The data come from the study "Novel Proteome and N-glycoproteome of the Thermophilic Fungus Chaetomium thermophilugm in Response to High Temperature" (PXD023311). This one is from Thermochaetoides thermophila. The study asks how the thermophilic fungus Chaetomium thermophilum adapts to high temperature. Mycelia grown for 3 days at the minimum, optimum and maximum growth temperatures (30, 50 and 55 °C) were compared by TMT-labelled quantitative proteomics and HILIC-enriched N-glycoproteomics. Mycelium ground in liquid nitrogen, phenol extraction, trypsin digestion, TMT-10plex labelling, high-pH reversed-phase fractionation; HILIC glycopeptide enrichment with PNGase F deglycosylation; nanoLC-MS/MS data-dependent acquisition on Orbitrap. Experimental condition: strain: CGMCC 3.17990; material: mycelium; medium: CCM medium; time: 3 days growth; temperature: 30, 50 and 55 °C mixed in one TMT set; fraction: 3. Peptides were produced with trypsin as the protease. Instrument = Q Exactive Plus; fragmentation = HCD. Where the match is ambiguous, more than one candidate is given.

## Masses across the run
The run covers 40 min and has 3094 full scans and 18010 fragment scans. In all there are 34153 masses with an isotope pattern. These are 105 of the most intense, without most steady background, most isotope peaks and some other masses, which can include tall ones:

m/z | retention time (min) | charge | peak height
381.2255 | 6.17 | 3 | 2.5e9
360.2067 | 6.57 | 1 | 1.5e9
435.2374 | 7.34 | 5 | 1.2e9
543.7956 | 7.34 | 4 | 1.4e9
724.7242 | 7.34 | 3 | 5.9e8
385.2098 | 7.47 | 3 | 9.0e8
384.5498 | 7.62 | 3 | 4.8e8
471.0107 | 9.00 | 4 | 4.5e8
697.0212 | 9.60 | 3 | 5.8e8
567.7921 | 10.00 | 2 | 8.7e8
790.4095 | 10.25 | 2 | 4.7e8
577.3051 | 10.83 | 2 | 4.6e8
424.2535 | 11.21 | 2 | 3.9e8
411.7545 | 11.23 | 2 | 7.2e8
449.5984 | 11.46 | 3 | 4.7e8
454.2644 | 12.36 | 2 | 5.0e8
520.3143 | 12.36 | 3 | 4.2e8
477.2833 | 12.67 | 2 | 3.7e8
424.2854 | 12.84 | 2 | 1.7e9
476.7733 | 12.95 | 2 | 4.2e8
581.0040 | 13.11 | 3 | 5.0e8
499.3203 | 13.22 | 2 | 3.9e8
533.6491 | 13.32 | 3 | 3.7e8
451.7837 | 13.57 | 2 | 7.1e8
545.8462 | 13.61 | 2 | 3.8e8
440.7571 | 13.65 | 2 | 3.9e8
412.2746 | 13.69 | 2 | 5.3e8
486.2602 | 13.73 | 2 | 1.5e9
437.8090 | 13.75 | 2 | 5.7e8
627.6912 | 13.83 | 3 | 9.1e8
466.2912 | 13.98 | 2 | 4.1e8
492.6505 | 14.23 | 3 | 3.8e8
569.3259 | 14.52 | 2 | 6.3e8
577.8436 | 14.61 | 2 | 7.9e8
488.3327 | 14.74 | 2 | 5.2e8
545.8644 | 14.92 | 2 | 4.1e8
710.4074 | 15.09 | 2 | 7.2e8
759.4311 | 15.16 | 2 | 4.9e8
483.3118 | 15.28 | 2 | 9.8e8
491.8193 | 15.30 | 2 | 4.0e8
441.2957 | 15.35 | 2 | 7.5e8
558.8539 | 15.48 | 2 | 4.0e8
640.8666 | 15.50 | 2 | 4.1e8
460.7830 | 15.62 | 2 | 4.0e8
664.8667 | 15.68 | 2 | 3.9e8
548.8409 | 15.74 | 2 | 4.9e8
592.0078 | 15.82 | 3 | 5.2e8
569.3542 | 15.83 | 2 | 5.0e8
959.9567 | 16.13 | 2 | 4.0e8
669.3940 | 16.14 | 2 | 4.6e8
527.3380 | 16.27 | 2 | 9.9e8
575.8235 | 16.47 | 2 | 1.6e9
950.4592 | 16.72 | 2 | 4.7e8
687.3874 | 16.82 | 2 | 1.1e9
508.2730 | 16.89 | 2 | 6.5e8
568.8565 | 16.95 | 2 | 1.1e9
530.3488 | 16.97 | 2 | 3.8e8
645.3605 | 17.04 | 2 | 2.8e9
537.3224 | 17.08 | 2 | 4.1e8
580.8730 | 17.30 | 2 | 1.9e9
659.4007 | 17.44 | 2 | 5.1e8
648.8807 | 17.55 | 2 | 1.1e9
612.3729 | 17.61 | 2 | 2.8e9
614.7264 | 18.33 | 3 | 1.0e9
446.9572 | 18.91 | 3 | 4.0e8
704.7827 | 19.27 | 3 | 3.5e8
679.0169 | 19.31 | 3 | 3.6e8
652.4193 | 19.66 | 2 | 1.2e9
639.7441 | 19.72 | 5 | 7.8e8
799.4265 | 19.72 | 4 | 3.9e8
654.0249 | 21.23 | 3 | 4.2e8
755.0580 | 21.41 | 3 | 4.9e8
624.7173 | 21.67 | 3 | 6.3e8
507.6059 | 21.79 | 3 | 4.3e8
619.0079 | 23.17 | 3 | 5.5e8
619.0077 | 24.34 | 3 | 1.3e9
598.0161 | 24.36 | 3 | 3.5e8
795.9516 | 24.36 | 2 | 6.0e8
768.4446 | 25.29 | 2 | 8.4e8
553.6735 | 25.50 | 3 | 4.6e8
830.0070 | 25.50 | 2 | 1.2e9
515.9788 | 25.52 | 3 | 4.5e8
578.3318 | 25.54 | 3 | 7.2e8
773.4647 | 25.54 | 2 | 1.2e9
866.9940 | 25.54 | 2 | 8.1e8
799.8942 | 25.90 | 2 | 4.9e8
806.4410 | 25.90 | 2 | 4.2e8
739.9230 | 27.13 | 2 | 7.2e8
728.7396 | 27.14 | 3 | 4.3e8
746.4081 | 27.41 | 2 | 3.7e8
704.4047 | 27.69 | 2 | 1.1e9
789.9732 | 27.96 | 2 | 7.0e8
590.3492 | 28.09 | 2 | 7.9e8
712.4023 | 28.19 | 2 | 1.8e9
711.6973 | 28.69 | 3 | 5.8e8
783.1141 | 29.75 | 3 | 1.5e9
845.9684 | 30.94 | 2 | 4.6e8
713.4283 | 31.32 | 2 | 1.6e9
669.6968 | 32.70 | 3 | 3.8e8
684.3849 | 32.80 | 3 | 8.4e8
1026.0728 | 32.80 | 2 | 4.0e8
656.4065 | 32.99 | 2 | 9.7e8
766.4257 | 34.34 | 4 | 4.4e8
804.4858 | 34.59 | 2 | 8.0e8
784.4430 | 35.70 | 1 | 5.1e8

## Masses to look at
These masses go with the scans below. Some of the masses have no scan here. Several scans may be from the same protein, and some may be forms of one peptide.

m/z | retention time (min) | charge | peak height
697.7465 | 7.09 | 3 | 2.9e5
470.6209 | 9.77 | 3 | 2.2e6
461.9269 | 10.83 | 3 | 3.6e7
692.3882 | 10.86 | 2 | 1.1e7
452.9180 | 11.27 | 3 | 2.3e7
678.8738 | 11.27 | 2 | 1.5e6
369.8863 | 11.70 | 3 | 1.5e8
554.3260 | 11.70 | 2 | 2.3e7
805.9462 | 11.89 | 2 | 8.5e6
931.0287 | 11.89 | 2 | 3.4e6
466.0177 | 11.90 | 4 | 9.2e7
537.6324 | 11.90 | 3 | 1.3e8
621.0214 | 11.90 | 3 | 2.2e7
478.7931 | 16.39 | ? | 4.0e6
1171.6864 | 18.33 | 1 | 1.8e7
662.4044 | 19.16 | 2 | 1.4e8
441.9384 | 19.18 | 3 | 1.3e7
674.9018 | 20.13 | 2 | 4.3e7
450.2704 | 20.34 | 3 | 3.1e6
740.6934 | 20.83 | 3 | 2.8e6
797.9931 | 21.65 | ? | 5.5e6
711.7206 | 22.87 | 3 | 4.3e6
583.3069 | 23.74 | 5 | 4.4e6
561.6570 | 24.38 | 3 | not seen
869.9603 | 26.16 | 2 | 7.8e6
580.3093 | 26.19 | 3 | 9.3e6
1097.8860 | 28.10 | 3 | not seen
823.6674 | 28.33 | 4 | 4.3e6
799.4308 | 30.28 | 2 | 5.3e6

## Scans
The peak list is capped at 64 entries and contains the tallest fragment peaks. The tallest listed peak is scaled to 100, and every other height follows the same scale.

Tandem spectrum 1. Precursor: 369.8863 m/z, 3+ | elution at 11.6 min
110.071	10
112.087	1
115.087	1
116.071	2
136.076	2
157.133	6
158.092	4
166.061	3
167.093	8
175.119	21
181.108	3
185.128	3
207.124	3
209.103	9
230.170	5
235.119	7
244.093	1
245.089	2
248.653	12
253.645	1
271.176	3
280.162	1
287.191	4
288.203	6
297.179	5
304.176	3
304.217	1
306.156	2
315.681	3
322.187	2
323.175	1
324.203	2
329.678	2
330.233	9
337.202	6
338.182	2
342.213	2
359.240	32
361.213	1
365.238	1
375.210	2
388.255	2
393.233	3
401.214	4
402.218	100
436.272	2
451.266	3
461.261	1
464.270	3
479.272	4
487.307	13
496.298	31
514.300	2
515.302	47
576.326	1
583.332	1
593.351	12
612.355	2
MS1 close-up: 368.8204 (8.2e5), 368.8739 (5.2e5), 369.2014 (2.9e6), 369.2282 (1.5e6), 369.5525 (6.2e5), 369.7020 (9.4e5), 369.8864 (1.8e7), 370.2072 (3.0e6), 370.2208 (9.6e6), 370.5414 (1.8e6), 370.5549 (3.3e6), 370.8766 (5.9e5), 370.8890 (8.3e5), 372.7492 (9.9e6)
What it could be:
1. [TMT6plex]-GDLPHAIR (confidence 99%)
Source protein: Nuclear movement protein nudC (CTHT_0060780, G0SF47, Chaetomium thermophilum)
Peaks accounted for:
175.119  y1 +R
288.203  y2 +I
359.240  y3 +A
496.298  y4 +H
248.653  y4 2+
593.351  y5 +P
297.179  y5 2+
287.191  b1 +[TMT6plex]-G
402.218  b2 +D
515.302  b3 +L
612.355  b4 +P
375.210  b5 2+ +H
158.092  y1-NH3
271.176  y2-NH3
342.213  y3-NH3
479.272  y4-NH3
576.326  y5-NH3
487.307  a3
157.133  internal AI-CO
181.108  internal HA-CO
185.128  internal AI
207.124  internal PH-CO
209.103  internal HA
235.119  internal PH
306.156  internal PHA
322.187  internal HAI
110.071  Imm-H
112.087  Imm-R-NH3
230.170  intact tag

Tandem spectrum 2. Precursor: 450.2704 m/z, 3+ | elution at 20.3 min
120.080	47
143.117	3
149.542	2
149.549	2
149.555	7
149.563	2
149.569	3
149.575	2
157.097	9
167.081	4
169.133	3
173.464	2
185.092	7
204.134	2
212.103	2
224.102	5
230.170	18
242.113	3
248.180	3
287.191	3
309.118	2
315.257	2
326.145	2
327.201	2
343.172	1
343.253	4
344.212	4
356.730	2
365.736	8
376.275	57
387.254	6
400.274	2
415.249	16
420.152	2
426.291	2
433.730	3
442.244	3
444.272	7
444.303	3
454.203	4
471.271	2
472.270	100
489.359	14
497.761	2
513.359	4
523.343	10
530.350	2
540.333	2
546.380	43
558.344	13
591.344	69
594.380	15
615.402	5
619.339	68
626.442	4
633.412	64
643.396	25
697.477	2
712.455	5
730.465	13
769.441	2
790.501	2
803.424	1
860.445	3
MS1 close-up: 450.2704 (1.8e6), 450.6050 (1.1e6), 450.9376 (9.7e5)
What it could be:
1. [TMT6plex]-GGAGFPSGLK[TMT6plex] (confidence 99%)
Source protein: NADH dehydrogenase [ubiquinone] flavoprotein 1, mitochondrial (CTHT_0040970, G0SA46, Chaetomium thermophilum)
Peaks accounted for:
376.275  y1 +K[TMT6plex]
489.359  y2 +L
546.380  y3 +G
633.412  y4 +S
730.465  y5 +P
365.736  y5 2+
287.191  b1 +[TMT6plex]-G
344.212  b2 +G
415.249  b3 +A
472.270  b4 +G
619.339  b5 +F
803.424  b7 +PS
860.445  b8 +G
615.402  y4-H2O
712.455  y5-H2O
356.730  y5-H2O 2+
387.254  a3
444.272  a4
591.344  a5
157.097  internal PS-CO
167.081  internal PS-H2O
185.092  internal PS
224.102  internal PSG-H2O
242.113  internal PSG
120.080  Imm-F
230.170  intact tag

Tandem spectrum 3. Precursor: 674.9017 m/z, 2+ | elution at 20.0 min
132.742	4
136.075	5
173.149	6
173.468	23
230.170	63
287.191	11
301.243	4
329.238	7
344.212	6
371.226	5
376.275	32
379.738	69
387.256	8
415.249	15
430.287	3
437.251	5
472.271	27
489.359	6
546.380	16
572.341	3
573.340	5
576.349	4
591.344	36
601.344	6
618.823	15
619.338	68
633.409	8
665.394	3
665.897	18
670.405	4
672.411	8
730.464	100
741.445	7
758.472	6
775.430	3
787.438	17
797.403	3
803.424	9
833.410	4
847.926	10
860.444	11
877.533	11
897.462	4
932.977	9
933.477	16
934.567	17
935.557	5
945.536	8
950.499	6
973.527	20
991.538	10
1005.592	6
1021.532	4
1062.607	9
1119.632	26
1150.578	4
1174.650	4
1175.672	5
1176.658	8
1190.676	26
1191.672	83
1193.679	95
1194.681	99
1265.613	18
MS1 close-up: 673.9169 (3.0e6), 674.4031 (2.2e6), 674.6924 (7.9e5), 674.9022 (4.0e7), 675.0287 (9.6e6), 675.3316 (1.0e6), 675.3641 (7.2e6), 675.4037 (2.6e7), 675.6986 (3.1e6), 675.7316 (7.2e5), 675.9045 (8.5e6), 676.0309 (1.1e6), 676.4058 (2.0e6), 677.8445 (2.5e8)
Same neutral mass as scan 2, at another charge and at about the same time. Recurring here: that scan's b5, b7, b8, y1, y2, y3, y4 and y5.
What it could be:
1. [TMT6plex]-GGAGFPSGLK[TMT6plex] (confidence 99%)
Source protein: NADH dehydrogenase [ubiquinone] flavoprotein 1, mitochondrial (CTHT_0040970, G0SA46, Chaetomium thermophilum)
Peaks accounted for:
376.275  y1 +K[TMT6plex]
489.359  y2 +L
546.380  y3 +G
633.409  y4 +S
730.464  y5 +P
877.533  y6 +F
1005.592  y8 +AG
1062.607  y9 +G
287.191  b1 +[TMT6plex]-G
344.212  b2 +G
415.249  b3 +A
472.271  b4 +G
619.338  b5 +F
803.424  b7 +PS
860.444  b8 +G
973.527  b9 +L
387.256  a3
591.344  a5
775.430  a7
945.536  a9
665.897  p-H2O 2+
230.170  intact tag

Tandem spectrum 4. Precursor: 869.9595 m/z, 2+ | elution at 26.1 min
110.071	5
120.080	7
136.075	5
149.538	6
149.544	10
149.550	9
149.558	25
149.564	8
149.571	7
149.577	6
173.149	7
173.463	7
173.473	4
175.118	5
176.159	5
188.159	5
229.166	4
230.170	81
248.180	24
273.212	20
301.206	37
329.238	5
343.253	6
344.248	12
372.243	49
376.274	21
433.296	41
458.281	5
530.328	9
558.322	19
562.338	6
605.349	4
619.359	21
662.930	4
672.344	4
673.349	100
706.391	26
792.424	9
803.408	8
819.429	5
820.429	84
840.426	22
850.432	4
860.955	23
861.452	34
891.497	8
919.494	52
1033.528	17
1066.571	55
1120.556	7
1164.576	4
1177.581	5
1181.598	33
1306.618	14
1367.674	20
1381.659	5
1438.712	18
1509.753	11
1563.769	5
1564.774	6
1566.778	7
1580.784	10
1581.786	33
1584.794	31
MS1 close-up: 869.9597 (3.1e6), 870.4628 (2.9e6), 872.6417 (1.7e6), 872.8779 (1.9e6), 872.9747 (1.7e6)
What it could be:
1. [TMT6plex]-AAWDFVNSGEGK[TMT6plex] (confidence 99%)
Source protein: Cinnamyl-alcohol dehydrogenase-like protein (CTHT_0001570, G0RZ36, Chaetomium thermophilum)
Peaks accounted for:
376.274  y1 +K[TMT6plex]
433.296  y2 +G
562.338  y3 +E
619.359  y4 +G
706.391  y5 +S
1066.571  y8 +FVN
1181.598  y9 +D
1367.674  y10 +W
1438.712  y11 +A
301.206  b1 +[TMT6plex]-A
372.243  b2 +A
558.322  b3 +W
673.349  b4 +D
1033.528  b7 +FVN
1120.556  b8 +S
1177.581  b9 +G
1306.618  b10 +E
803.408  y6-NH3
1164.576  y9-NH3
273.212  a1
344.248  a2
530.328  a3
860.955  p-H2O 2+
861.452  p-NH3 2+
120.080  Imm-F
230.170  intact tag

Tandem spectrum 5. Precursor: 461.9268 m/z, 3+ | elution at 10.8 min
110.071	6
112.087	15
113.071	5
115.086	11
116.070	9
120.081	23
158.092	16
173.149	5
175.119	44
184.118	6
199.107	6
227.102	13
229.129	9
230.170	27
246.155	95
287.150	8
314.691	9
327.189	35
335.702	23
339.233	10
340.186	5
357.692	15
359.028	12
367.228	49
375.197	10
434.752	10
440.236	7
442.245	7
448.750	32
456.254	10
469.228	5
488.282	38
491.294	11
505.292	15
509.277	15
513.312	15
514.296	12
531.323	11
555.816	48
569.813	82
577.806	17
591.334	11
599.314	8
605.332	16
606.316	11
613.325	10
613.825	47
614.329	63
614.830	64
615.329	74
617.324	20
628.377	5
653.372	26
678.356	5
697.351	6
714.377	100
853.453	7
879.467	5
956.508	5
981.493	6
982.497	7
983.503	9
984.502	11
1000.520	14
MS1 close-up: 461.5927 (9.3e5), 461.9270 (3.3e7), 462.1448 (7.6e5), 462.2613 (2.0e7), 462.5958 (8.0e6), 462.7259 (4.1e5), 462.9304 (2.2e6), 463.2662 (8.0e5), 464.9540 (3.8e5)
What it could be:
1. [TMT6plex]-HFRPELEAR (confidence 99%)
Source protein: NADH dehydrogenase [ubiquinone] flavoprotein 1, mitochondrial (CTHT_0040970, G0SA46, Chaetomium thermophilum)
Peaks accounted for:
175.119  y1 +R
246.155  y2 +A
375.197  y3 +E
488.282  y4 +L
617.324  y5 +E
714.377  y6 +P
357.692  y6 2+
509.277  y8 2+ +FR
367.228  b1 +[TMT6plex]-H
184.118  b1 2+
514.296  b2 +F
335.702  b3 2+ +R
448.750  b5 2+ +PE
505.292  b6 2+ +L
569.813  b7 2+ +E
605.332  b8 2+ +A
158.092  y1-NH3
229.129  y2-NH3
599.314  y5-H2O
697.351  y6-NH3
853.453  y7-NH3
1000.520  y8-NH3
653.372  b3-NH3
327.189  b3-NH3 2+
879.467  b5-NH3
440.236  b5-NH3 2+
339.233  a1
456.254  p-NH3 3+
199.107  internal PE-CO
227.102  internal PE
340.186  internal PEL
469.228  internal PELE
110.071  Imm-H
112.087  Imm-R-NH3
120.081  Imm-F
230.170  intact tag

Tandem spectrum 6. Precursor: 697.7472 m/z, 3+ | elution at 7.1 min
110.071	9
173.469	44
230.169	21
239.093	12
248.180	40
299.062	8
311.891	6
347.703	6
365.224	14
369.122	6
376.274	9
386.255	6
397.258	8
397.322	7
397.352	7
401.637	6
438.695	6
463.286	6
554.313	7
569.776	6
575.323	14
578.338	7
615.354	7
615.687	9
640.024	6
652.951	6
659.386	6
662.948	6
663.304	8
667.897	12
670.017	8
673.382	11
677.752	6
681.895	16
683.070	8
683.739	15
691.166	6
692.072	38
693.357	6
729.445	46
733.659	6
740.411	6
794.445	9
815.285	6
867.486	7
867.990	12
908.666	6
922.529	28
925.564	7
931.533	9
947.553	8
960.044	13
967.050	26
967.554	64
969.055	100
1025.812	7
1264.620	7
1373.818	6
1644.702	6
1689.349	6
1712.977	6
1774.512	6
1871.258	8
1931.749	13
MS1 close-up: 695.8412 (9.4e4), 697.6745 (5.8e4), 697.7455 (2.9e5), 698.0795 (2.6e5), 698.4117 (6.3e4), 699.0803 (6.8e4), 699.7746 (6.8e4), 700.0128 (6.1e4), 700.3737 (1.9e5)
What it could be: unidentified

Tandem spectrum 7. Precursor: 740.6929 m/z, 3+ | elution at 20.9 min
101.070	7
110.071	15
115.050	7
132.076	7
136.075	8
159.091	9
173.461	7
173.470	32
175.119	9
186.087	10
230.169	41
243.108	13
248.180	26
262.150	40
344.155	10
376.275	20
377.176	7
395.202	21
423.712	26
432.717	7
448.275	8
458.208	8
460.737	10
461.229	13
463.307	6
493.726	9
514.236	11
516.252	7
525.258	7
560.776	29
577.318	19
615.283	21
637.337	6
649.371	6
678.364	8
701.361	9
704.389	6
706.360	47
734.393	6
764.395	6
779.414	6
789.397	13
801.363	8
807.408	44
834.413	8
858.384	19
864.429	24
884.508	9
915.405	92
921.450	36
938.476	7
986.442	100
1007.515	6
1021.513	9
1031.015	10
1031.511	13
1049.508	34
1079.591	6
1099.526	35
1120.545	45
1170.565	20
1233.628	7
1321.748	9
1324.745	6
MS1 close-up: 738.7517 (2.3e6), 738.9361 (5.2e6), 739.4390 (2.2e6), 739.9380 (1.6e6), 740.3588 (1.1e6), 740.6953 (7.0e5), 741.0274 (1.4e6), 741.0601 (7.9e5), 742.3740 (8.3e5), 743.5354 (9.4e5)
What it could be:
1. [TMT6plex]-FAEETGGQALAGGWTHDSR isolated at M+1 (confidence 99%)
Source protein: NADH dehydrogenase [ubiquinone] flavoprotein 1, mitochondrial (CTHT_0040970, G0SA46, Chaetomium thermophilum)
Peaks accounted for:
175.119  y1 +R
262.150  y2 +S
377.176  y3 +D
514.236  y4 +H
615.283  y5 +T
801.363  y6 +W
858.384  y7 +G
915.405  y8 +G
458.208  y8 2+
986.442  y9 +A
493.726  y9 2+
1099.526  y10 +L
1170.565  y11 +A
448.275  b2 +[TMT6plex]-FA
577.318  b3 +E
706.360  b4 +E
807.408  b5 +T
864.429  b6 +G
921.450  b7 +G
1049.508  b8 +Q
1120.545  b9 +A
1233.628  b10 +L
789.397  b5-H2O
678.364  a4
779.414  a5
1021.513  a8
115.050  internal GG
186.087  internal GQ
243.108  internal GGQ
344.155  internal TGGQ
101.070  Imm-Q
110.071  Imm-H
159.091  Imm-W
230.169  intact tag

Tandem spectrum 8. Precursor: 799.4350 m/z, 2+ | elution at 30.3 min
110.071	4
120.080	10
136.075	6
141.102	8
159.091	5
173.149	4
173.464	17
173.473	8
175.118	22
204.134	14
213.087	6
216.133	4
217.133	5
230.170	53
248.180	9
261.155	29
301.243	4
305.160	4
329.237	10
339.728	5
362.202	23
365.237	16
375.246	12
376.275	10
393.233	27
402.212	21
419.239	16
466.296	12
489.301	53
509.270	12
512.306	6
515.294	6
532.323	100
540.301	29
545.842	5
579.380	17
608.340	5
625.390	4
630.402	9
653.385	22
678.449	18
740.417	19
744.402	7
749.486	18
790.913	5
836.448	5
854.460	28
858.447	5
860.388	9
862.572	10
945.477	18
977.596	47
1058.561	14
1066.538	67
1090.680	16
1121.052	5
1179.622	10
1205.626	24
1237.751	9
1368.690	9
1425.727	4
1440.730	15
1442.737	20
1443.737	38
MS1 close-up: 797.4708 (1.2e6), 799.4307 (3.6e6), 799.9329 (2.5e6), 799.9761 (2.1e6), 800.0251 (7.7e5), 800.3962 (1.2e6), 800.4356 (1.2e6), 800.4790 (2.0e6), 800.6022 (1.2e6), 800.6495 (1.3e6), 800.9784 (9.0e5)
What it could be:
1. [TMT6plex]-YFISNPDLPFR (confidence 90%)
Source protein: NADH:flavin oxidoreductase/NADH oxidase N-terminal domain-containing protein (CTHT_0036370, G0S7C6, Chaetomium thermophilum)
Peaks accounted for:
175.118  y1 +R
419.239  y3 +PF
532.323  y4 +L
744.402  y6 +PD
858.447  y7 +N
945.477  y8 +S
1058.561  y9 +I
1205.626  y10 +F
393.233  b1 +[TMT6plex]-Y
540.301  b2 +F
653.385  b3 +I
740.417  b4 +S
854.460  b5 +N
1066.538  b7 +PD
1179.622  b8 +L
305.160  y2-NH3
402.212  y3-NH3
515.294  y4-NH3
836.448  b5-H2O
365.237  a1
512.306  a2
625.390  a3
790.913  p-NH3 2+
213.087  internal PD
120.080  Imm-F
136.075  Imm-Y
230.170  intact tag

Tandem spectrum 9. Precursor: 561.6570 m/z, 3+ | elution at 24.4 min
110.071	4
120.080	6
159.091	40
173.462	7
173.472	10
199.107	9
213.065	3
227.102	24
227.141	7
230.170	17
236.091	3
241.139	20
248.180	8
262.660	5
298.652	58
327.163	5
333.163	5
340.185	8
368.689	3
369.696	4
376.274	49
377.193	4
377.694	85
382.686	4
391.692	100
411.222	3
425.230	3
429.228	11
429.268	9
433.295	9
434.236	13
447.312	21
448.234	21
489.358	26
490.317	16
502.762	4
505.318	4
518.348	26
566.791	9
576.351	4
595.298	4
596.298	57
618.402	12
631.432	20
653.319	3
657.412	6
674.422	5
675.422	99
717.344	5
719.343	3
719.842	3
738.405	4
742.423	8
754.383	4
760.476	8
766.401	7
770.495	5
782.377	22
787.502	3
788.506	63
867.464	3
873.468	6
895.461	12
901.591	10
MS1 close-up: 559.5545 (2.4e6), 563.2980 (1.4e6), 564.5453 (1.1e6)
What it could be:
1. [TMT6plex]-GH[Carbamidomethyl]DWIIGEIK[TMT6plex] (confidence 70%)
2. anything else (confidence 30%)
Source protein: NADH dehydrogenase [ubiquinone] flavoprotein 1, mitochondrial (CTHT_0040970, G0SA46, Chaetomium thermophilum), if the peptide is right
Peaks accounted for:
376.274  y1 +K[TMT6plex]
489.358  y2 +I
618.402  y3 +E
675.422  y4 +G
788.506  y5 +I
901.591  y6 +I
241.139  b2 2+ +[TMT6plex]-GH[Carbamidomethyl]
596.298  b3 +D
298.652  b3 2+
782.377  b4 +W
391.692  b4 2+
895.461  b5 +I
448.234  b5 2+
657.412  y4-H2O
770.495  y5-H2O
382.686  b4-H2O 2+
754.383  a4
867.464  a5
110.071  Imm-H
159.091  Imm-W
230.170  intact tag

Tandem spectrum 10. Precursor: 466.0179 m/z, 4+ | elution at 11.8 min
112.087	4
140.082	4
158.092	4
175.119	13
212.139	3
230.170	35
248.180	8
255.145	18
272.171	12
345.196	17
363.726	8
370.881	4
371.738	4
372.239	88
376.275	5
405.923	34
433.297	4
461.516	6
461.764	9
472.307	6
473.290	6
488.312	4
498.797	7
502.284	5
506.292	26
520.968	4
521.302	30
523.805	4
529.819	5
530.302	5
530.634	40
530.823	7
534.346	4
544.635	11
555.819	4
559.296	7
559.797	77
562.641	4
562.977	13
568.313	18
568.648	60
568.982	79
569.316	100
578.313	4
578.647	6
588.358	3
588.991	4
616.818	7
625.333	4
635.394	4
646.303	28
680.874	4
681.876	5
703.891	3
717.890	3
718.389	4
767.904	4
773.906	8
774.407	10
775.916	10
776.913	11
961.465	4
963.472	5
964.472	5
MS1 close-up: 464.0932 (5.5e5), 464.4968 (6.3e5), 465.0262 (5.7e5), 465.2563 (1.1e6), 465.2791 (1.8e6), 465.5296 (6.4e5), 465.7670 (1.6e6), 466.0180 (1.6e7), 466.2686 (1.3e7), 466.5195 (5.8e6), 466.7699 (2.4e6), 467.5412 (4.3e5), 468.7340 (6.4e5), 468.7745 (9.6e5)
What it could be:
1. [TMT6plex]-DWDK[TMT6plex]DNK[TMT6plex]PR (confidence 99%)
Source protein: NADH dehydrogenase [ubiquinone] flavoprotein 1, mitochondrial (CTHT_0040970, G0SA46, Chaetomium thermophilum)
Peaks accounted for:
175.119  y1 +R
272.171  y2 +P
372.239  y4 2+ +NK[TMT6plex]
405.923  y6 3+ +K[TMT6plex]D
506.292  y8 3+ +WD
345.196  b1 +[TMT6plex]-D
646.303  b3 +WD
502.284  b4 2+ +K[TMT6plex]
559.797  b5 2+ +D
616.818  b6 2+ +N
530.634  b7 3+ +K[TMT6plex]
158.092  y1-NH3
255.145  y2-NH3
363.726  y4-NH3 2+
461.516  p-H2O 4+
461.764  p-NH3 4+
472.307  internal NK[TMT6plex]
473.290  internal DK[TMT6plex]
112.087  Imm-R-NH3
230.170  intact tag

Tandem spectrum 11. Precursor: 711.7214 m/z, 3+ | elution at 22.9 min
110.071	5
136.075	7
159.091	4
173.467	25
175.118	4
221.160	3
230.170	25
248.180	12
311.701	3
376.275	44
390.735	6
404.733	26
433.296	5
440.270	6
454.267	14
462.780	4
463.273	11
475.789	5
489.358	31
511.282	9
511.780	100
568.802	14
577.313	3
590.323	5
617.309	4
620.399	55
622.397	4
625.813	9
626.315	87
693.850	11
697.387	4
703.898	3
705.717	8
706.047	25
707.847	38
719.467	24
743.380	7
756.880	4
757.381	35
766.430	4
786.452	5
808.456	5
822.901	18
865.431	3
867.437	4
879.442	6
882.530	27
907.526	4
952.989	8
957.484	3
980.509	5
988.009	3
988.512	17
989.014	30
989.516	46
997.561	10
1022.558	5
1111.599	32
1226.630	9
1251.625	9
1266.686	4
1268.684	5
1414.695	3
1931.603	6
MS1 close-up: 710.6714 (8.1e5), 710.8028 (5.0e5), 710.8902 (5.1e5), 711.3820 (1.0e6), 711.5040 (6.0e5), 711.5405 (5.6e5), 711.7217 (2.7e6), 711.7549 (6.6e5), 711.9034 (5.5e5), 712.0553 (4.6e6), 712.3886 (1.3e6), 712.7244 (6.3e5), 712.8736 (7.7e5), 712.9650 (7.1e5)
What it could be: unknown

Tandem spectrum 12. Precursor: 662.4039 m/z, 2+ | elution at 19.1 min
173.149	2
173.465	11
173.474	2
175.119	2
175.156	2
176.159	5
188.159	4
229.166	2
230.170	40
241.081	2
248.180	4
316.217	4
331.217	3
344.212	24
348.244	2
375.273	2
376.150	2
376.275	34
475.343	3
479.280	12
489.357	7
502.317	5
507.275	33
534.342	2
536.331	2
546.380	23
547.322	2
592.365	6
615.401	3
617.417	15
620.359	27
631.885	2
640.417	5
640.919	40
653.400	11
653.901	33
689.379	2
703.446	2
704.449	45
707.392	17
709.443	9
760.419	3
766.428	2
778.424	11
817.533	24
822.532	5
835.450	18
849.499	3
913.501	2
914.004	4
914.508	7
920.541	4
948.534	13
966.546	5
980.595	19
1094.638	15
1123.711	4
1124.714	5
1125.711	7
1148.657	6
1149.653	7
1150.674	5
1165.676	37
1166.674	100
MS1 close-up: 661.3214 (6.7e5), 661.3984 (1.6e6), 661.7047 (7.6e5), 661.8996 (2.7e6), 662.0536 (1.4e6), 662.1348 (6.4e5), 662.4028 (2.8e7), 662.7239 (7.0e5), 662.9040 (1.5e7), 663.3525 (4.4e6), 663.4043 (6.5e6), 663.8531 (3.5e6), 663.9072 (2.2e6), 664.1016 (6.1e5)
What it could be:
1. [TMT6plex]-NYISAGIK[TMT6plex] (confidence 99%)
Source protein: Nuclear movement protein nudC (CTHT_0060780, G0SF47, Chaetomium thermophilum)
Peaks accounted for:
376.275  y1 +K[TMT6plex]
489.357  y2 +I
546.380  y3 +G
617.417  y4 +A
704.449  y5 +S
817.533  y6 +I
980.595  y7 +Y
344.212  b1 +[TMT6plex]-N
507.275  b2 +Y
620.359  b3 +I
707.392  b4 +S
778.424  b5 +A
835.450  b6 +G
948.534  b7 +I
689.379  b4-H2O
760.419  b5-H2O
316.217  a1
479.280  a2
592.365  a3
920.541  a7
653.400  p-H2O 2+
230.170  intact tag

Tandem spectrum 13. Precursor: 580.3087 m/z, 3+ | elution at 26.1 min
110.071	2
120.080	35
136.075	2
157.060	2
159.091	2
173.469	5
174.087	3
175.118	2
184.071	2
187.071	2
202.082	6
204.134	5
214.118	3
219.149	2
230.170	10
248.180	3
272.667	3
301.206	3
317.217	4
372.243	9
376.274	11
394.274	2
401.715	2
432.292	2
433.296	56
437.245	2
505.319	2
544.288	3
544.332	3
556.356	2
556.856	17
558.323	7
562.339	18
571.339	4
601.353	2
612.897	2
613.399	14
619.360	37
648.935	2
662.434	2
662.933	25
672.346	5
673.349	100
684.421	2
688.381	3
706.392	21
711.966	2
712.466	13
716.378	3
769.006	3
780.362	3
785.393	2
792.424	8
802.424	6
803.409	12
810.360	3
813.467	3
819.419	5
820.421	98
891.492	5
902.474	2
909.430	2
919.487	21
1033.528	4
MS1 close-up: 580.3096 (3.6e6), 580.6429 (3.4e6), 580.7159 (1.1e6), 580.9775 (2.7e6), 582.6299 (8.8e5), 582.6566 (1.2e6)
The same neutral mass as scan 4, at another charge and at about the same time. The peaks in common include scan 4's b3, b4, b7, y1, y2, y3, y4 and y5.
What it could be:
1. [TMT6plex]-AAWDFVNSGEGK[TMT6plex] (confidence 99%)
Source protein: Cinnamyl-alcohol dehydrogenase-like protein (CTHT_0001570, G0RZ36, Chaetomium thermophilum)
Peaks accounted for:
376.274  y1 +K[TMT6plex]
433.296  y2 +G
562.339  y3 +E
619.360  y4 +G
706.392  y5 +S
301.206  b1 +[TMT6plex]-A
372.243  b2 +A
558.323  b3 +W
673.349  b4 +D
820.421  b5 +F
919.487  b6 +V
1033.528  b7 +N
544.332  y3-H2O
272.667  y3-H2O 2+
601.353  y4-H2O
688.381  y5-H2O
803.409  y6-NH3
401.715  y6-H2O 2+
902.474  y7-NH3
792.424  a5
891.492  a6
174.087  internal NS-CO
184.071  internal NS-H2O
187.071  internal GE
202.082  internal NS
214.118  internal VN
120.080  Imm-F
159.091  Imm-W
230.170  intact tag

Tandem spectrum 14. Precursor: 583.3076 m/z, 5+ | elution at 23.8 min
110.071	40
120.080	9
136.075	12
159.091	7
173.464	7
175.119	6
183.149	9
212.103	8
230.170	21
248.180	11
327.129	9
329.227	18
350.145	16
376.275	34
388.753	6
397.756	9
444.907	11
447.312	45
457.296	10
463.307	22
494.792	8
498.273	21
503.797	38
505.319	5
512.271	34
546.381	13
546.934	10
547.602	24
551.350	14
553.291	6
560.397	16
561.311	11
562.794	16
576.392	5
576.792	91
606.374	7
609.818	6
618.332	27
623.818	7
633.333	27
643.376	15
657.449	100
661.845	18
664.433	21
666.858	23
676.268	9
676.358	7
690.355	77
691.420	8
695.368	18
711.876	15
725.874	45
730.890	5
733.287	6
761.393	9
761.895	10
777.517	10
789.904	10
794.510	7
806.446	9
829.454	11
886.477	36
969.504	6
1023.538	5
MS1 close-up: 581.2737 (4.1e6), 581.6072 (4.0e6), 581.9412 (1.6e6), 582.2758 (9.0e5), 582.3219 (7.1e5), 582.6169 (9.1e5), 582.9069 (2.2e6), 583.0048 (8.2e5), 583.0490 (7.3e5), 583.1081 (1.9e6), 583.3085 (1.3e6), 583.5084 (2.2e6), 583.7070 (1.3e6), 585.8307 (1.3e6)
What it could be:
1. [TMT6plex]-VGAWWGHEIGGAAGPNDPDHPIAK[TMT6plex] isolated at M+2 (confidence 99%)
Source protein: lytic cellulose monooxygenase (C4-dehydrogenating) (CTHT_0000930, G0RYX6, Chaetomium thermophilum)
Peaks accounted for:
376.275  y1 +K[TMT6plex]
447.312  y2 +A
560.397  y3 +I
657.449  y4 +P
329.227  y4 2+
794.510  y5 +H
397.756  y5 2+
503.797  y7 2+ +PD
561.311  y8 2+ +D
618.332  y9 2+ +N
666.858  y10 2+ +P
444.907  y10 3+
695.368  y11 2+ +G
730.890  y12 2+ +A
457.296  b3 +[TMT6plex]-VGA
643.376  b4 +W
829.454  b5 +W
886.477  b6 +G
1023.538  b7 +H
512.271  b7 2+
576.792  b8 2+ +E
633.333  b9 2+ +I
661.845  b10 2+ +G
690.355  b11 2+ +G
725.874  b12 2+ +A
761.393  b13 2+ +A
789.904  b14 2+ +G
494.792  y7-H2O 2+
609.818  y9-NH3 2+
212.103  internal PN
327.129  internal PND
350.145  internal PDH
676.268  internal PNDPDH
110.071  Imm-H
159.091  Imm-W
230.170  intact tag
761.895  b13 2+ 13C

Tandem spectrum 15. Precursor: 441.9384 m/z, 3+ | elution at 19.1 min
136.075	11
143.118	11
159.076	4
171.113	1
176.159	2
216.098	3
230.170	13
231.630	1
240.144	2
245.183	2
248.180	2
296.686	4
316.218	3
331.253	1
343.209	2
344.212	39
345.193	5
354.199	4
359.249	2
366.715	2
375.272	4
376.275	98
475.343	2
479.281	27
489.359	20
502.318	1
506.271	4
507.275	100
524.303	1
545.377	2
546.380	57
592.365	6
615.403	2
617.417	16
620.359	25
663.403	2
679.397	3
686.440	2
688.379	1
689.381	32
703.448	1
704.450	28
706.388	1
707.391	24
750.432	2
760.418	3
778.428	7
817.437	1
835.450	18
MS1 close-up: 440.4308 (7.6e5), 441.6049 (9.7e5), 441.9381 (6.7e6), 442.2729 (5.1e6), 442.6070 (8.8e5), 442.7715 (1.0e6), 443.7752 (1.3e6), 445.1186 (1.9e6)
Same neutral mass as scan 12, at another charge and at about the same time. Recurring here: scan 12's b4, b5, b6, y1, y2, y3, y4 and y5.
What it could be:
1. [TMT6plex]-NYISAGIK[TMT6plex] (confidence 99%)
Source protein: Nuclear movement protein nudC (CTHT_0060780, G0SF47, Chaetomium thermophilum)
Peaks accounted for:
376.275  y1 +K[TMT6plex]
489.359  y2 +I
245.183  y2 2+
546.380  y3 +G
617.417  y4 +A
704.450  y5 +S
344.212  b1 +[TMT6plex]-N
507.275  b2 +Y
620.359  b3 +I
707.391  b4 +S
778.428  b5 +A
835.450  b6 +G
359.249  y1-NH3
686.440  y5-H2O
689.381  b4-H2O
760.418  b5-H2O
817.437  b6-H2O
316.218  a1
479.281  a2
592.365  a3
679.397  a4
750.432  a5
143.118  internal GI-CO
159.076  internal SA
171.113  internal GI
216.098  internal SAG
136.075  Imm-Y
230.170  intact tag

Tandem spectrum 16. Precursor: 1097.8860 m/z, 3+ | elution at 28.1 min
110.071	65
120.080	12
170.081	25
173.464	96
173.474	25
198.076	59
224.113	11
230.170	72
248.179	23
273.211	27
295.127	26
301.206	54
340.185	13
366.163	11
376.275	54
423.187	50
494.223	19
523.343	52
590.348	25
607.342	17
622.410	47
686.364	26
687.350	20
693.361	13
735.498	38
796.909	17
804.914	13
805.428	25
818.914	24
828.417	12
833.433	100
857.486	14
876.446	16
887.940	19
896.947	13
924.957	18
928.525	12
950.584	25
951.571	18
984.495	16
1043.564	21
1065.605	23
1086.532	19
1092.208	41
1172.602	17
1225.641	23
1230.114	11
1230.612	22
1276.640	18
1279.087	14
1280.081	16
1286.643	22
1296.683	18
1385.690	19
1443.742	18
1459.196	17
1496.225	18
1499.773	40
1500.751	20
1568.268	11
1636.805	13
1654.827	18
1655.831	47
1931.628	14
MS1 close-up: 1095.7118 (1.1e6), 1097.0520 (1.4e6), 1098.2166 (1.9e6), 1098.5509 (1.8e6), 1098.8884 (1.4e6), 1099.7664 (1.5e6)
What it could be:
1. [TMT6plex]-APSSNFPIENVNHPDFAC[Carbamidomethyl]NTN[Deamidated]IVFK[TMT6plex] (confidence 50%)
2. [TMT6plex]-APSSNFPIENVNHPDFAC[Carbamidomethyl]N[Deamidated]TNIVFK[TMT6plex] (confidence 45%)
Source protein: lytic cellulose monooxygenase (C4-dehydrogenating) (CTHT_0000930, G0RYX6, Chaetomium thermophilum)
Peaks accounted for (top candidate):
376.275  y1 +K[TMT6plex]
523.343  y2 +F
622.410  y3 +V
735.498  y4 +I
951.571  y6 +TN[Deamidated]
1065.605  y7 +N
1225.641  y8 +C[Carbamidomethyl]
1296.683  y9 +A
1443.742  y10 +F
1655.831  y12 +PD
828.417  y12 2+
896.947  y13 2+ +H
1230.114  y19 2+
1496.225  y24 2+
301.206  b1 +[TMT6plex]-A
686.364  b5
833.433  b6 +F
1043.564  b8 +PI
1172.602  b9 +E
1286.643  b10 +N
1499.773  b12 +VN
1636.805  b13 +H
818.914  b13 2+
924.957  b15 2+ +PD
1279.087  b21 2+
887.940  y13-H2O 2+
273.211  a1
1092.208  p-NH3 3+
340.185  internal PIE
110.071  Imm-H
120.080  Imm-F
230.170  intact tag
1230.612  y19 2+ 13C

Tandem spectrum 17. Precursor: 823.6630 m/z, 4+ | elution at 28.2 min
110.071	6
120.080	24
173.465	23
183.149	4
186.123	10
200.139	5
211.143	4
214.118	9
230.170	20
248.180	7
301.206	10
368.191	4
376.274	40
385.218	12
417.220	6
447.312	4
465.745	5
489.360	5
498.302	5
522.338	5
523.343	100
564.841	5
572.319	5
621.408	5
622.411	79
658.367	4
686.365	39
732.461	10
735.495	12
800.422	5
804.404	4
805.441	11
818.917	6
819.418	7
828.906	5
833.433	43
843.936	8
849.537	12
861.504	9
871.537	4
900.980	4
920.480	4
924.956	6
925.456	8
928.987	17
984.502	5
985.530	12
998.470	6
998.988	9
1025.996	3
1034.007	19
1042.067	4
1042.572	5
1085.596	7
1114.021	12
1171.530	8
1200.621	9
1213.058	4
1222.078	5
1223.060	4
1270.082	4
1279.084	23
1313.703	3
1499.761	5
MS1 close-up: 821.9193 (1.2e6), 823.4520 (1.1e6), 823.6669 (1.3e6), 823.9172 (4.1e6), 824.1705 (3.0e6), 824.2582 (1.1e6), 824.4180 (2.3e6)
What it could be:
1. [TMT6plex]-APSSNFPIENVNHPDFAC[Carbamidomethyl]N[Deamidated]TNIVFK[TMT6plex] (confidence 90%)
Source protein: lytic cellulose monooxygenase (C4-dehydrogenating) (CTHT_0000930, G0RYX6, Chaetomium thermophilum)
Peaks accounted for:
376.274  y1 +K[TMT6plex]
523.343  y2 +F
622.411  y3 +V
735.495  y4 +I
849.537  y5 +N
301.206  b1 +[TMT6plex]-A
572.319  b4 +PSS
686.365  b5 +N
833.433  b6 +F
1499.761  b12
818.917  b13 2+ +H
924.956  b15 2+ +PD
1034.007  b17 2+ +FA
1114.021  b18 2+ +C[Carbamidomethyl]
1171.530  b19 2+ +N[Deamidated]
1279.084  b21 2+ +TN
1213.058  b20-H2O 2+
1270.082  b21-H2O 2+
658.367  a5
805.441  a6
183.149  internal PI-CO
186.123  internal NV-CO
211.143  internal PI
214.118  internal NV
110.071  Imm-H
120.080  Imm-F
230.170  intact tag
819.418  b13 2+ 13C
925.456  b15 2+ 13C

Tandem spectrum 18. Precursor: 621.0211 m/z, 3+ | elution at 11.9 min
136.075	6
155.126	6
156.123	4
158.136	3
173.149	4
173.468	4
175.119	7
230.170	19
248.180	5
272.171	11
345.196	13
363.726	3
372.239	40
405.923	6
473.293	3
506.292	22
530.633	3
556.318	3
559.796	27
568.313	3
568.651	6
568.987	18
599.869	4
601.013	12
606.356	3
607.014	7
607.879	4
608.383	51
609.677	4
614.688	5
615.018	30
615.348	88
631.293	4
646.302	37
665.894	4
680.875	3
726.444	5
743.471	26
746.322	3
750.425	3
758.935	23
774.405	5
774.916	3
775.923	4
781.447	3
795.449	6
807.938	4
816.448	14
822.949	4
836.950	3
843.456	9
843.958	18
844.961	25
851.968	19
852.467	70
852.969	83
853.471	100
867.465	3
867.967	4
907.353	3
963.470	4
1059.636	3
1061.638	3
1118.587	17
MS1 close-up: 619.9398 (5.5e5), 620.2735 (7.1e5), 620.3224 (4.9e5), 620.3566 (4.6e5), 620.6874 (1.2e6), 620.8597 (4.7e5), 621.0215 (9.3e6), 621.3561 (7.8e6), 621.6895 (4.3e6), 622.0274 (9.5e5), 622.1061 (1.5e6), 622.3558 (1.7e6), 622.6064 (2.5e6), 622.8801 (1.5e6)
The same neutral mass as scan 10, at another charge and at about the same time. The peaks in common include that scan's b1, b3, b5 2+, y1, y2, y4 2+, y6 3+ and y8 3+.
What it could be:
1. [TMT6plex]-DWDK[TMT6plex]DNK[TMT6plex]PR (confidence 99%)
Source protein: NADH dehydrogenase [ubiquinone] flavoprotein 1, mitochondrial (CTHT_0040970, G0SA46, Chaetomium thermophilum)
Peaks accounted for:
175.119  y1 +R
272.171  y2 +P
743.471  y4 +NK[TMT6plex]
372.239  y4 2+
608.383  y6 2+ +K[TMT6plex]D
405.923  y6 3+
665.894  y7 2+ +D
758.935  y8 2+ +W
506.292  y8 3+
345.196  b1 +[TMT6plex]-D
646.302  b3 +WD
1118.587  b5 +K[TMT6plex]D
559.796  b5 2+
795.449  b7 2+ +NK[TMT6plex]
726.444  y4-NH3
363.726  y4-NH3 2+
599.869  y6-NH3 2+
750.425  y8-NH3 2+
615.018  p-H2O 3+
615.348  p-NH3 3+
473.293  internal DK[TMT6plex]
230.170  intact tag

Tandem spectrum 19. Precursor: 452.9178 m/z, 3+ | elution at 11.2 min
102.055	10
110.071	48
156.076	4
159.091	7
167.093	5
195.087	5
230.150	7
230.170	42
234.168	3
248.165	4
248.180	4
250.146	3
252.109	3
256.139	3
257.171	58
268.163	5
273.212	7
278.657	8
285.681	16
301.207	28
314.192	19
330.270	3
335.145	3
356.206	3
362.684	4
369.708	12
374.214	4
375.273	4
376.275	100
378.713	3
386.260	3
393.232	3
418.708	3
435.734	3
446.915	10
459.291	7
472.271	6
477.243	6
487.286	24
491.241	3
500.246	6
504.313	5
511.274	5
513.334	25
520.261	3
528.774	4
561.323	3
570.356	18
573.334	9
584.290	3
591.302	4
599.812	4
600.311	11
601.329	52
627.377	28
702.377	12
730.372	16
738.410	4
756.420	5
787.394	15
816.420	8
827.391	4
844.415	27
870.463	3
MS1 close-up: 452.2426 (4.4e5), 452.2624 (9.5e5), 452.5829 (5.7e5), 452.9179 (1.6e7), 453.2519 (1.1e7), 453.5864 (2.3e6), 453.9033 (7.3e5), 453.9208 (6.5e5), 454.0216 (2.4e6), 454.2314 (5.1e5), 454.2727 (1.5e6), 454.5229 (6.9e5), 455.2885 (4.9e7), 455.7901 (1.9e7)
What it could be:
1. [TMT6plex]-AWNEGGHK[TMT6plex] (confidence 99%)
Source protein: MYND-type domain-containing protein (CTHT_0062990, G0SE98, Chaetomium thermophilum)
Peaks accounted for:
376.275  y1 +K[TMT6plex]
513.334  y2 +H
257.171  y2 2+
570.356  y3 +G
285.681  y3 2+
627.377  y4 +G
314.192  y4 2+
756.420  y5 +E
378.713  y5 2+
870.463  y6 +N
435.734  y6 2+
528.774  y7 2+ +W
301.207  b1 +[TMT6plex]-A
487.286  b2 +W
601.329  b3 +N
730.372  b4 +E
787.394  b5 +G
844.415  b6 +G
491.241  b7 2+ +H
738.410  y5-H2O
369.708  y5-H2O 2+
520.261  y7-NH3 2+
827.391  b6-NH3
273.212  a1
459.291  a2
573.334  a3
702.377  a4
816.420  a6
446.915  p-H2O 3+
167.093  internal GH-CO
195.087  internal GH
252.109  internal GGH
102.055  Imm-E
110.071  Imm-H
159.091  Imm-W
230.170  intact tag

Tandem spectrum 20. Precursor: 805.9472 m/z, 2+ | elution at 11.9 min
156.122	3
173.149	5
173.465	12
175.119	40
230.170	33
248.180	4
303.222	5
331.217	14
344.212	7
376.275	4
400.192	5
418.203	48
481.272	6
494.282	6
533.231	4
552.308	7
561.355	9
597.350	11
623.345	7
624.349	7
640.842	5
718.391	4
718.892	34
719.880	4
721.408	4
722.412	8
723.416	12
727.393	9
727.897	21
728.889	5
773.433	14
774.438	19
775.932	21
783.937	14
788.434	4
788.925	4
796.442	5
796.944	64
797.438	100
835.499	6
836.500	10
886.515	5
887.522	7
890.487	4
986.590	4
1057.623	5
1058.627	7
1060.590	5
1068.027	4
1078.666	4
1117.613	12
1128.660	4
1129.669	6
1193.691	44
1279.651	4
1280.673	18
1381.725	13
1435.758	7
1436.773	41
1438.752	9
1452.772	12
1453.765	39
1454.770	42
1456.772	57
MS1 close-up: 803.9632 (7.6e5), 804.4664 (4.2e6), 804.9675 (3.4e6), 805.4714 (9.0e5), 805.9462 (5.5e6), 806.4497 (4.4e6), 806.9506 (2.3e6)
What it could be:
1. [TMT6plex]-TYGGLK[TMT6plex]DQDR (confidence 99%)
Source protein: NADH dehydrogenase [ubiquinone] flavoprotein 1, mitochondrial (CTHT_0040970, G0SA46, Chaetomium thermophilum)
Peaks accounted for:
175.119  y1 +R
418.203  y3 +QD
533.231  y4 +D
890.487  y5 +K[TMT6plex]
1060.590  y7 +GL
1117.613  y8 +G
1280.673  y9 +Y
640.842  y9 2+
331.217  b1 +[TMT6plex]-T
494.282  b2 +Y
721.408  b5 +GGL
1078.666  b6 +K[TMT6plex]
1193.691  b7 +D
597.350  b7 2+
1436.773  b9 +QD
718.892  b9 2+
400.192  y3-H2O
303.222  a1
796.944  p-H2O 2+
797.438  p-NH3 2+
230.170  intact tag
Probable second peptide in the scan: [TMT6plex]-NHAAVLPDANK[TMT6plex]/2 at m/z 804.47, with y1 376.275, b2 481.272, b3 552.308, y3 561.355, b4 623.345, b5 722.412, y5 773.433, b6 835.499, y6 886.515

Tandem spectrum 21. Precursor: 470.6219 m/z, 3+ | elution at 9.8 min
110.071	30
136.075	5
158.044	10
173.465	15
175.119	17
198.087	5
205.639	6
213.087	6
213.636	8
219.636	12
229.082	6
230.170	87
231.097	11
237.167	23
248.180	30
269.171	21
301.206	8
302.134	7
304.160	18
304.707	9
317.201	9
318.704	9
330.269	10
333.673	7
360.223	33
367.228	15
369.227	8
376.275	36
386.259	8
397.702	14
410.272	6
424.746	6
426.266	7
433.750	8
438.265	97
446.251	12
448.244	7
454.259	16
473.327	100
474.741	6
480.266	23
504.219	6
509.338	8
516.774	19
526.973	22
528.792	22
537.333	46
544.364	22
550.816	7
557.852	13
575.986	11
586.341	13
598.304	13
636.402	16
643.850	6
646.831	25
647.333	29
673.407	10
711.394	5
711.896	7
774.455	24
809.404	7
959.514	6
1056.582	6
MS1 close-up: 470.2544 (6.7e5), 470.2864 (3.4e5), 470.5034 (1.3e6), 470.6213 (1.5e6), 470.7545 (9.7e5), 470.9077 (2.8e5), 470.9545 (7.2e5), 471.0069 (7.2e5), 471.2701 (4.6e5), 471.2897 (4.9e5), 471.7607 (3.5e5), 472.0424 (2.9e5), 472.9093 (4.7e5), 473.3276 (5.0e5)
What it could be:
1. [TMT6plex]-AHVVTEAPK[TMT6plex] (confidence 99%)
Source protein: Nuclear movement protein nudC (CTHT_0060780, G0SF47, Chaetomium thermophilum)
Peaks accounted for:
376.275  y1 +K[TMT6plex]
473.327  y2 +P
237.167  y2 2+
544.364  y3 +A
673.407  y4 +E
774.455  y5 +T
301.206  b1 +[TMT6plex]-A
438.265  b2 +H
219.636  b2 2+
537.333  b3 +V
269.171  b3 2+
636.402  b4 +V
318.704  b4 2+
369.227  b5 2+ +T
433.750  b6 2+ +E
360.223  b5-H2O 2+
424.746  b6-H2O 2+
410.272  a2
509.338  a3
213.087  internal TE-H2O
231.097  internal TE
302.134  internal TEA
110.071  Imm-H
230.170  intact tag

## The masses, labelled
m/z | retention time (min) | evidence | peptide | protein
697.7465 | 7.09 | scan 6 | unknown | -
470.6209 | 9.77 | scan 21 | [TMT6plex]-AHVVTEAPK[TMT6plex] | Nuclear movement protein nudC (G0SF47)
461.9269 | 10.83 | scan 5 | [TMT6plex]-HFRPELEAR | NADH dehydrogenase [ubiquinone] flavoprotein 1, mitochondrial (G0SA46)
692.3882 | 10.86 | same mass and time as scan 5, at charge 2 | [TMT6plex]-HFRPELEAR | NADH dehydrogenase [ubiquinone] flavoprotein 1, mitochondrial (G0SA46)
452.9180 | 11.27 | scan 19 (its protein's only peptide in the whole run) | [TMT6plex]-AWNEGGHK[TMT6plex] | MYND-type domain-containing protein (G0SE98) (rests on one peptide)
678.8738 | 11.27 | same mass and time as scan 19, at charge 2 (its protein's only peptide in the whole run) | [TMT6plex]-AWNEGGHK[TMT6plex] | MYND-type domain-containing protein (G0SE98) (rests on one peptide)
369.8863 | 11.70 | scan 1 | [TMT6plex]-GDLPHAIR | Nuclear movement protein nudC (G0SF47)
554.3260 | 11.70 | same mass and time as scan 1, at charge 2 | [TMT6plex]-GDLPHAIR | Nuclear movement protein nudC (G0SF47)
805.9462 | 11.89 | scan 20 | [TMT6plex]-TYGGLK[TMT6plex]DQDR | NADH dehydrogenase [ubiquinone] flavoprotein 1, mitochondrial (G0SA46)
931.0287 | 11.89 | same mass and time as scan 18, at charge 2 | [TMT6plex]-DWDK[TMT6plex]DNK[TMT6plex]PR | NADH dehydrogenase [ubiquinone] flavoprotein 1, mitochondrial (G0SA46)
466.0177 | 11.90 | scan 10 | [TMT6plex]-DWDK[TMT6plex]DNK[TMT6plex]PR | NADH dehydrogenase [ubiquinone] flavoprotein 1, mitochondrial (G0SA46)
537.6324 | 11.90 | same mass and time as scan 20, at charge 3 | [TMT6plex]-TYGGLK[TMT6plex]DQDR | NADH dehydrogenase [ubiquinone] flavoprotein 1, mitochondrial (G0SA46)
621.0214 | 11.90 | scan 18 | [TMT6plex]-DWDK[TMT6plex]DNK[TMT6plex]PR | NADH dehydrogenase [ubiquinone] flavoprotein 1, mitochondrial (G0SA46)
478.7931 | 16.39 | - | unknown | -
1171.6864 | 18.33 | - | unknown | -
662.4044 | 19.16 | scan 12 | [TMT6plex]-NYISAGIK[TMT6plex] | Nuclear movement protein nudC (G0SF47)
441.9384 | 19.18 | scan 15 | [TMT6plex]-NYISAGIK[TMT6plex] | Nuclear movement protein nudC (G0SF47)
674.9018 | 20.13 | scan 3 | [TMT6plex]-GGAGFPSGLK[TMT6plex] | NADH dehydrogenase [ubiquinone] flavoprotein 1, mitochondrial (G0SA46)
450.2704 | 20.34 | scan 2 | [TMT6plex]-GGAGFPSGLK[TMT6plex] | NADH dehydrogenase [ubiquinone] flavoprotein 1, mitochondrial (G0SA46)
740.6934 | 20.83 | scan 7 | [TMT6plex]-FAEETGGQALAGGWTHDSR isolated at M+1 | NADH dehydrogenase [ubiquinone] flavoprotein 1, mitochondrial (G0SA46)
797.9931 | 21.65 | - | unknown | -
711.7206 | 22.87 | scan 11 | unknown | -
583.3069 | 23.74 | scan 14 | [TMT6plex]-VGAWWGHEIGGAAGPNDPDHPIAK[TMT6plex] isolated at M+2 | lytic cellulose monooxygenase (C4-dehydrogenating) (G0RYX6)
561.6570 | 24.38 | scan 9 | [TMT6plex]-GH[Carbamidomethyl]DWIIGEIK[TMT6plex] (uncertain) | NADH dehydrogenase [ubiquinone] flavoprotein 1, mitochondrial (G0SA46), if the peptide is right
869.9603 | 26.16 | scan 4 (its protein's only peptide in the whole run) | [TMT6plex]-AAWDFVNSGEGK[TMT6plex] | Cinnamyl-alcohol dehydrogenase-like protein (G0RZ36) (rests on one peptide)
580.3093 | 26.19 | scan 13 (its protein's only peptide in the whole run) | [TMT6plex]-AAWDFVNSGEGK[TMT6plex] | Cinnamyl-alcohol dehydrogenase-like protein (G0RZ36) (rests on one peptide)
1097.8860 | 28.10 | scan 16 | [TMT6plex]-APSSNFPIENVNHPDFAC[Carbamidomethyl]NTN[Deamidated]IVFK[TMT6plex] (site uncertain) | lytic cellulose monooxygenase (C4-dehydrogenating) (G0RYX6)
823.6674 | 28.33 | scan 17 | [TMT6plex]-APSSNFPIENVNHPDFAC[Carbamidomethyl]N[Deamidated]TNIVFK[TMT6plex] | lytic cellulose monooxygenase (C4-dehydrogenating) (G0RYX6)
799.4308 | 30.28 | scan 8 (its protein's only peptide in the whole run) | [TMT6plex]-YFISNPDLPFR | NADH:flavin oxidoreductase/NADH oxidase N-terminal domain-containing protein (G0S7C6) (rests on one peptide)

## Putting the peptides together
- Scans 1, 12, 15 and 21: 3 peptides of Nuclear movement protein nudC (CTHT_0060780, G0SF47, Chaetomium thermophilum). These scans cover residues 81-88, 96-103 and 136-144 of its 212 residues.
- Scans 2, 3, 5, 7, 10, 18 and 20: 5 peptides of NADH dehydrogenase [ubiquinone] flavoprotein 1, mitochondrial (CTHT_0040970, G0SA46, Chaetomium thermophilum). These scans cover residues 54-63, 112-121, 129-137, 467-475 and 479-497 of its 507 residues. Scan 9 may belong here too.
- Scans 14, 16 and 17: 2 peptides of lytic cellulose monooxygenase (C4-dehydrogenating) (CTHT_0000930, G0RYX6, Chaetomium thermophilum). These scans cover residues 37-61 and 74-97 of its 309 residues.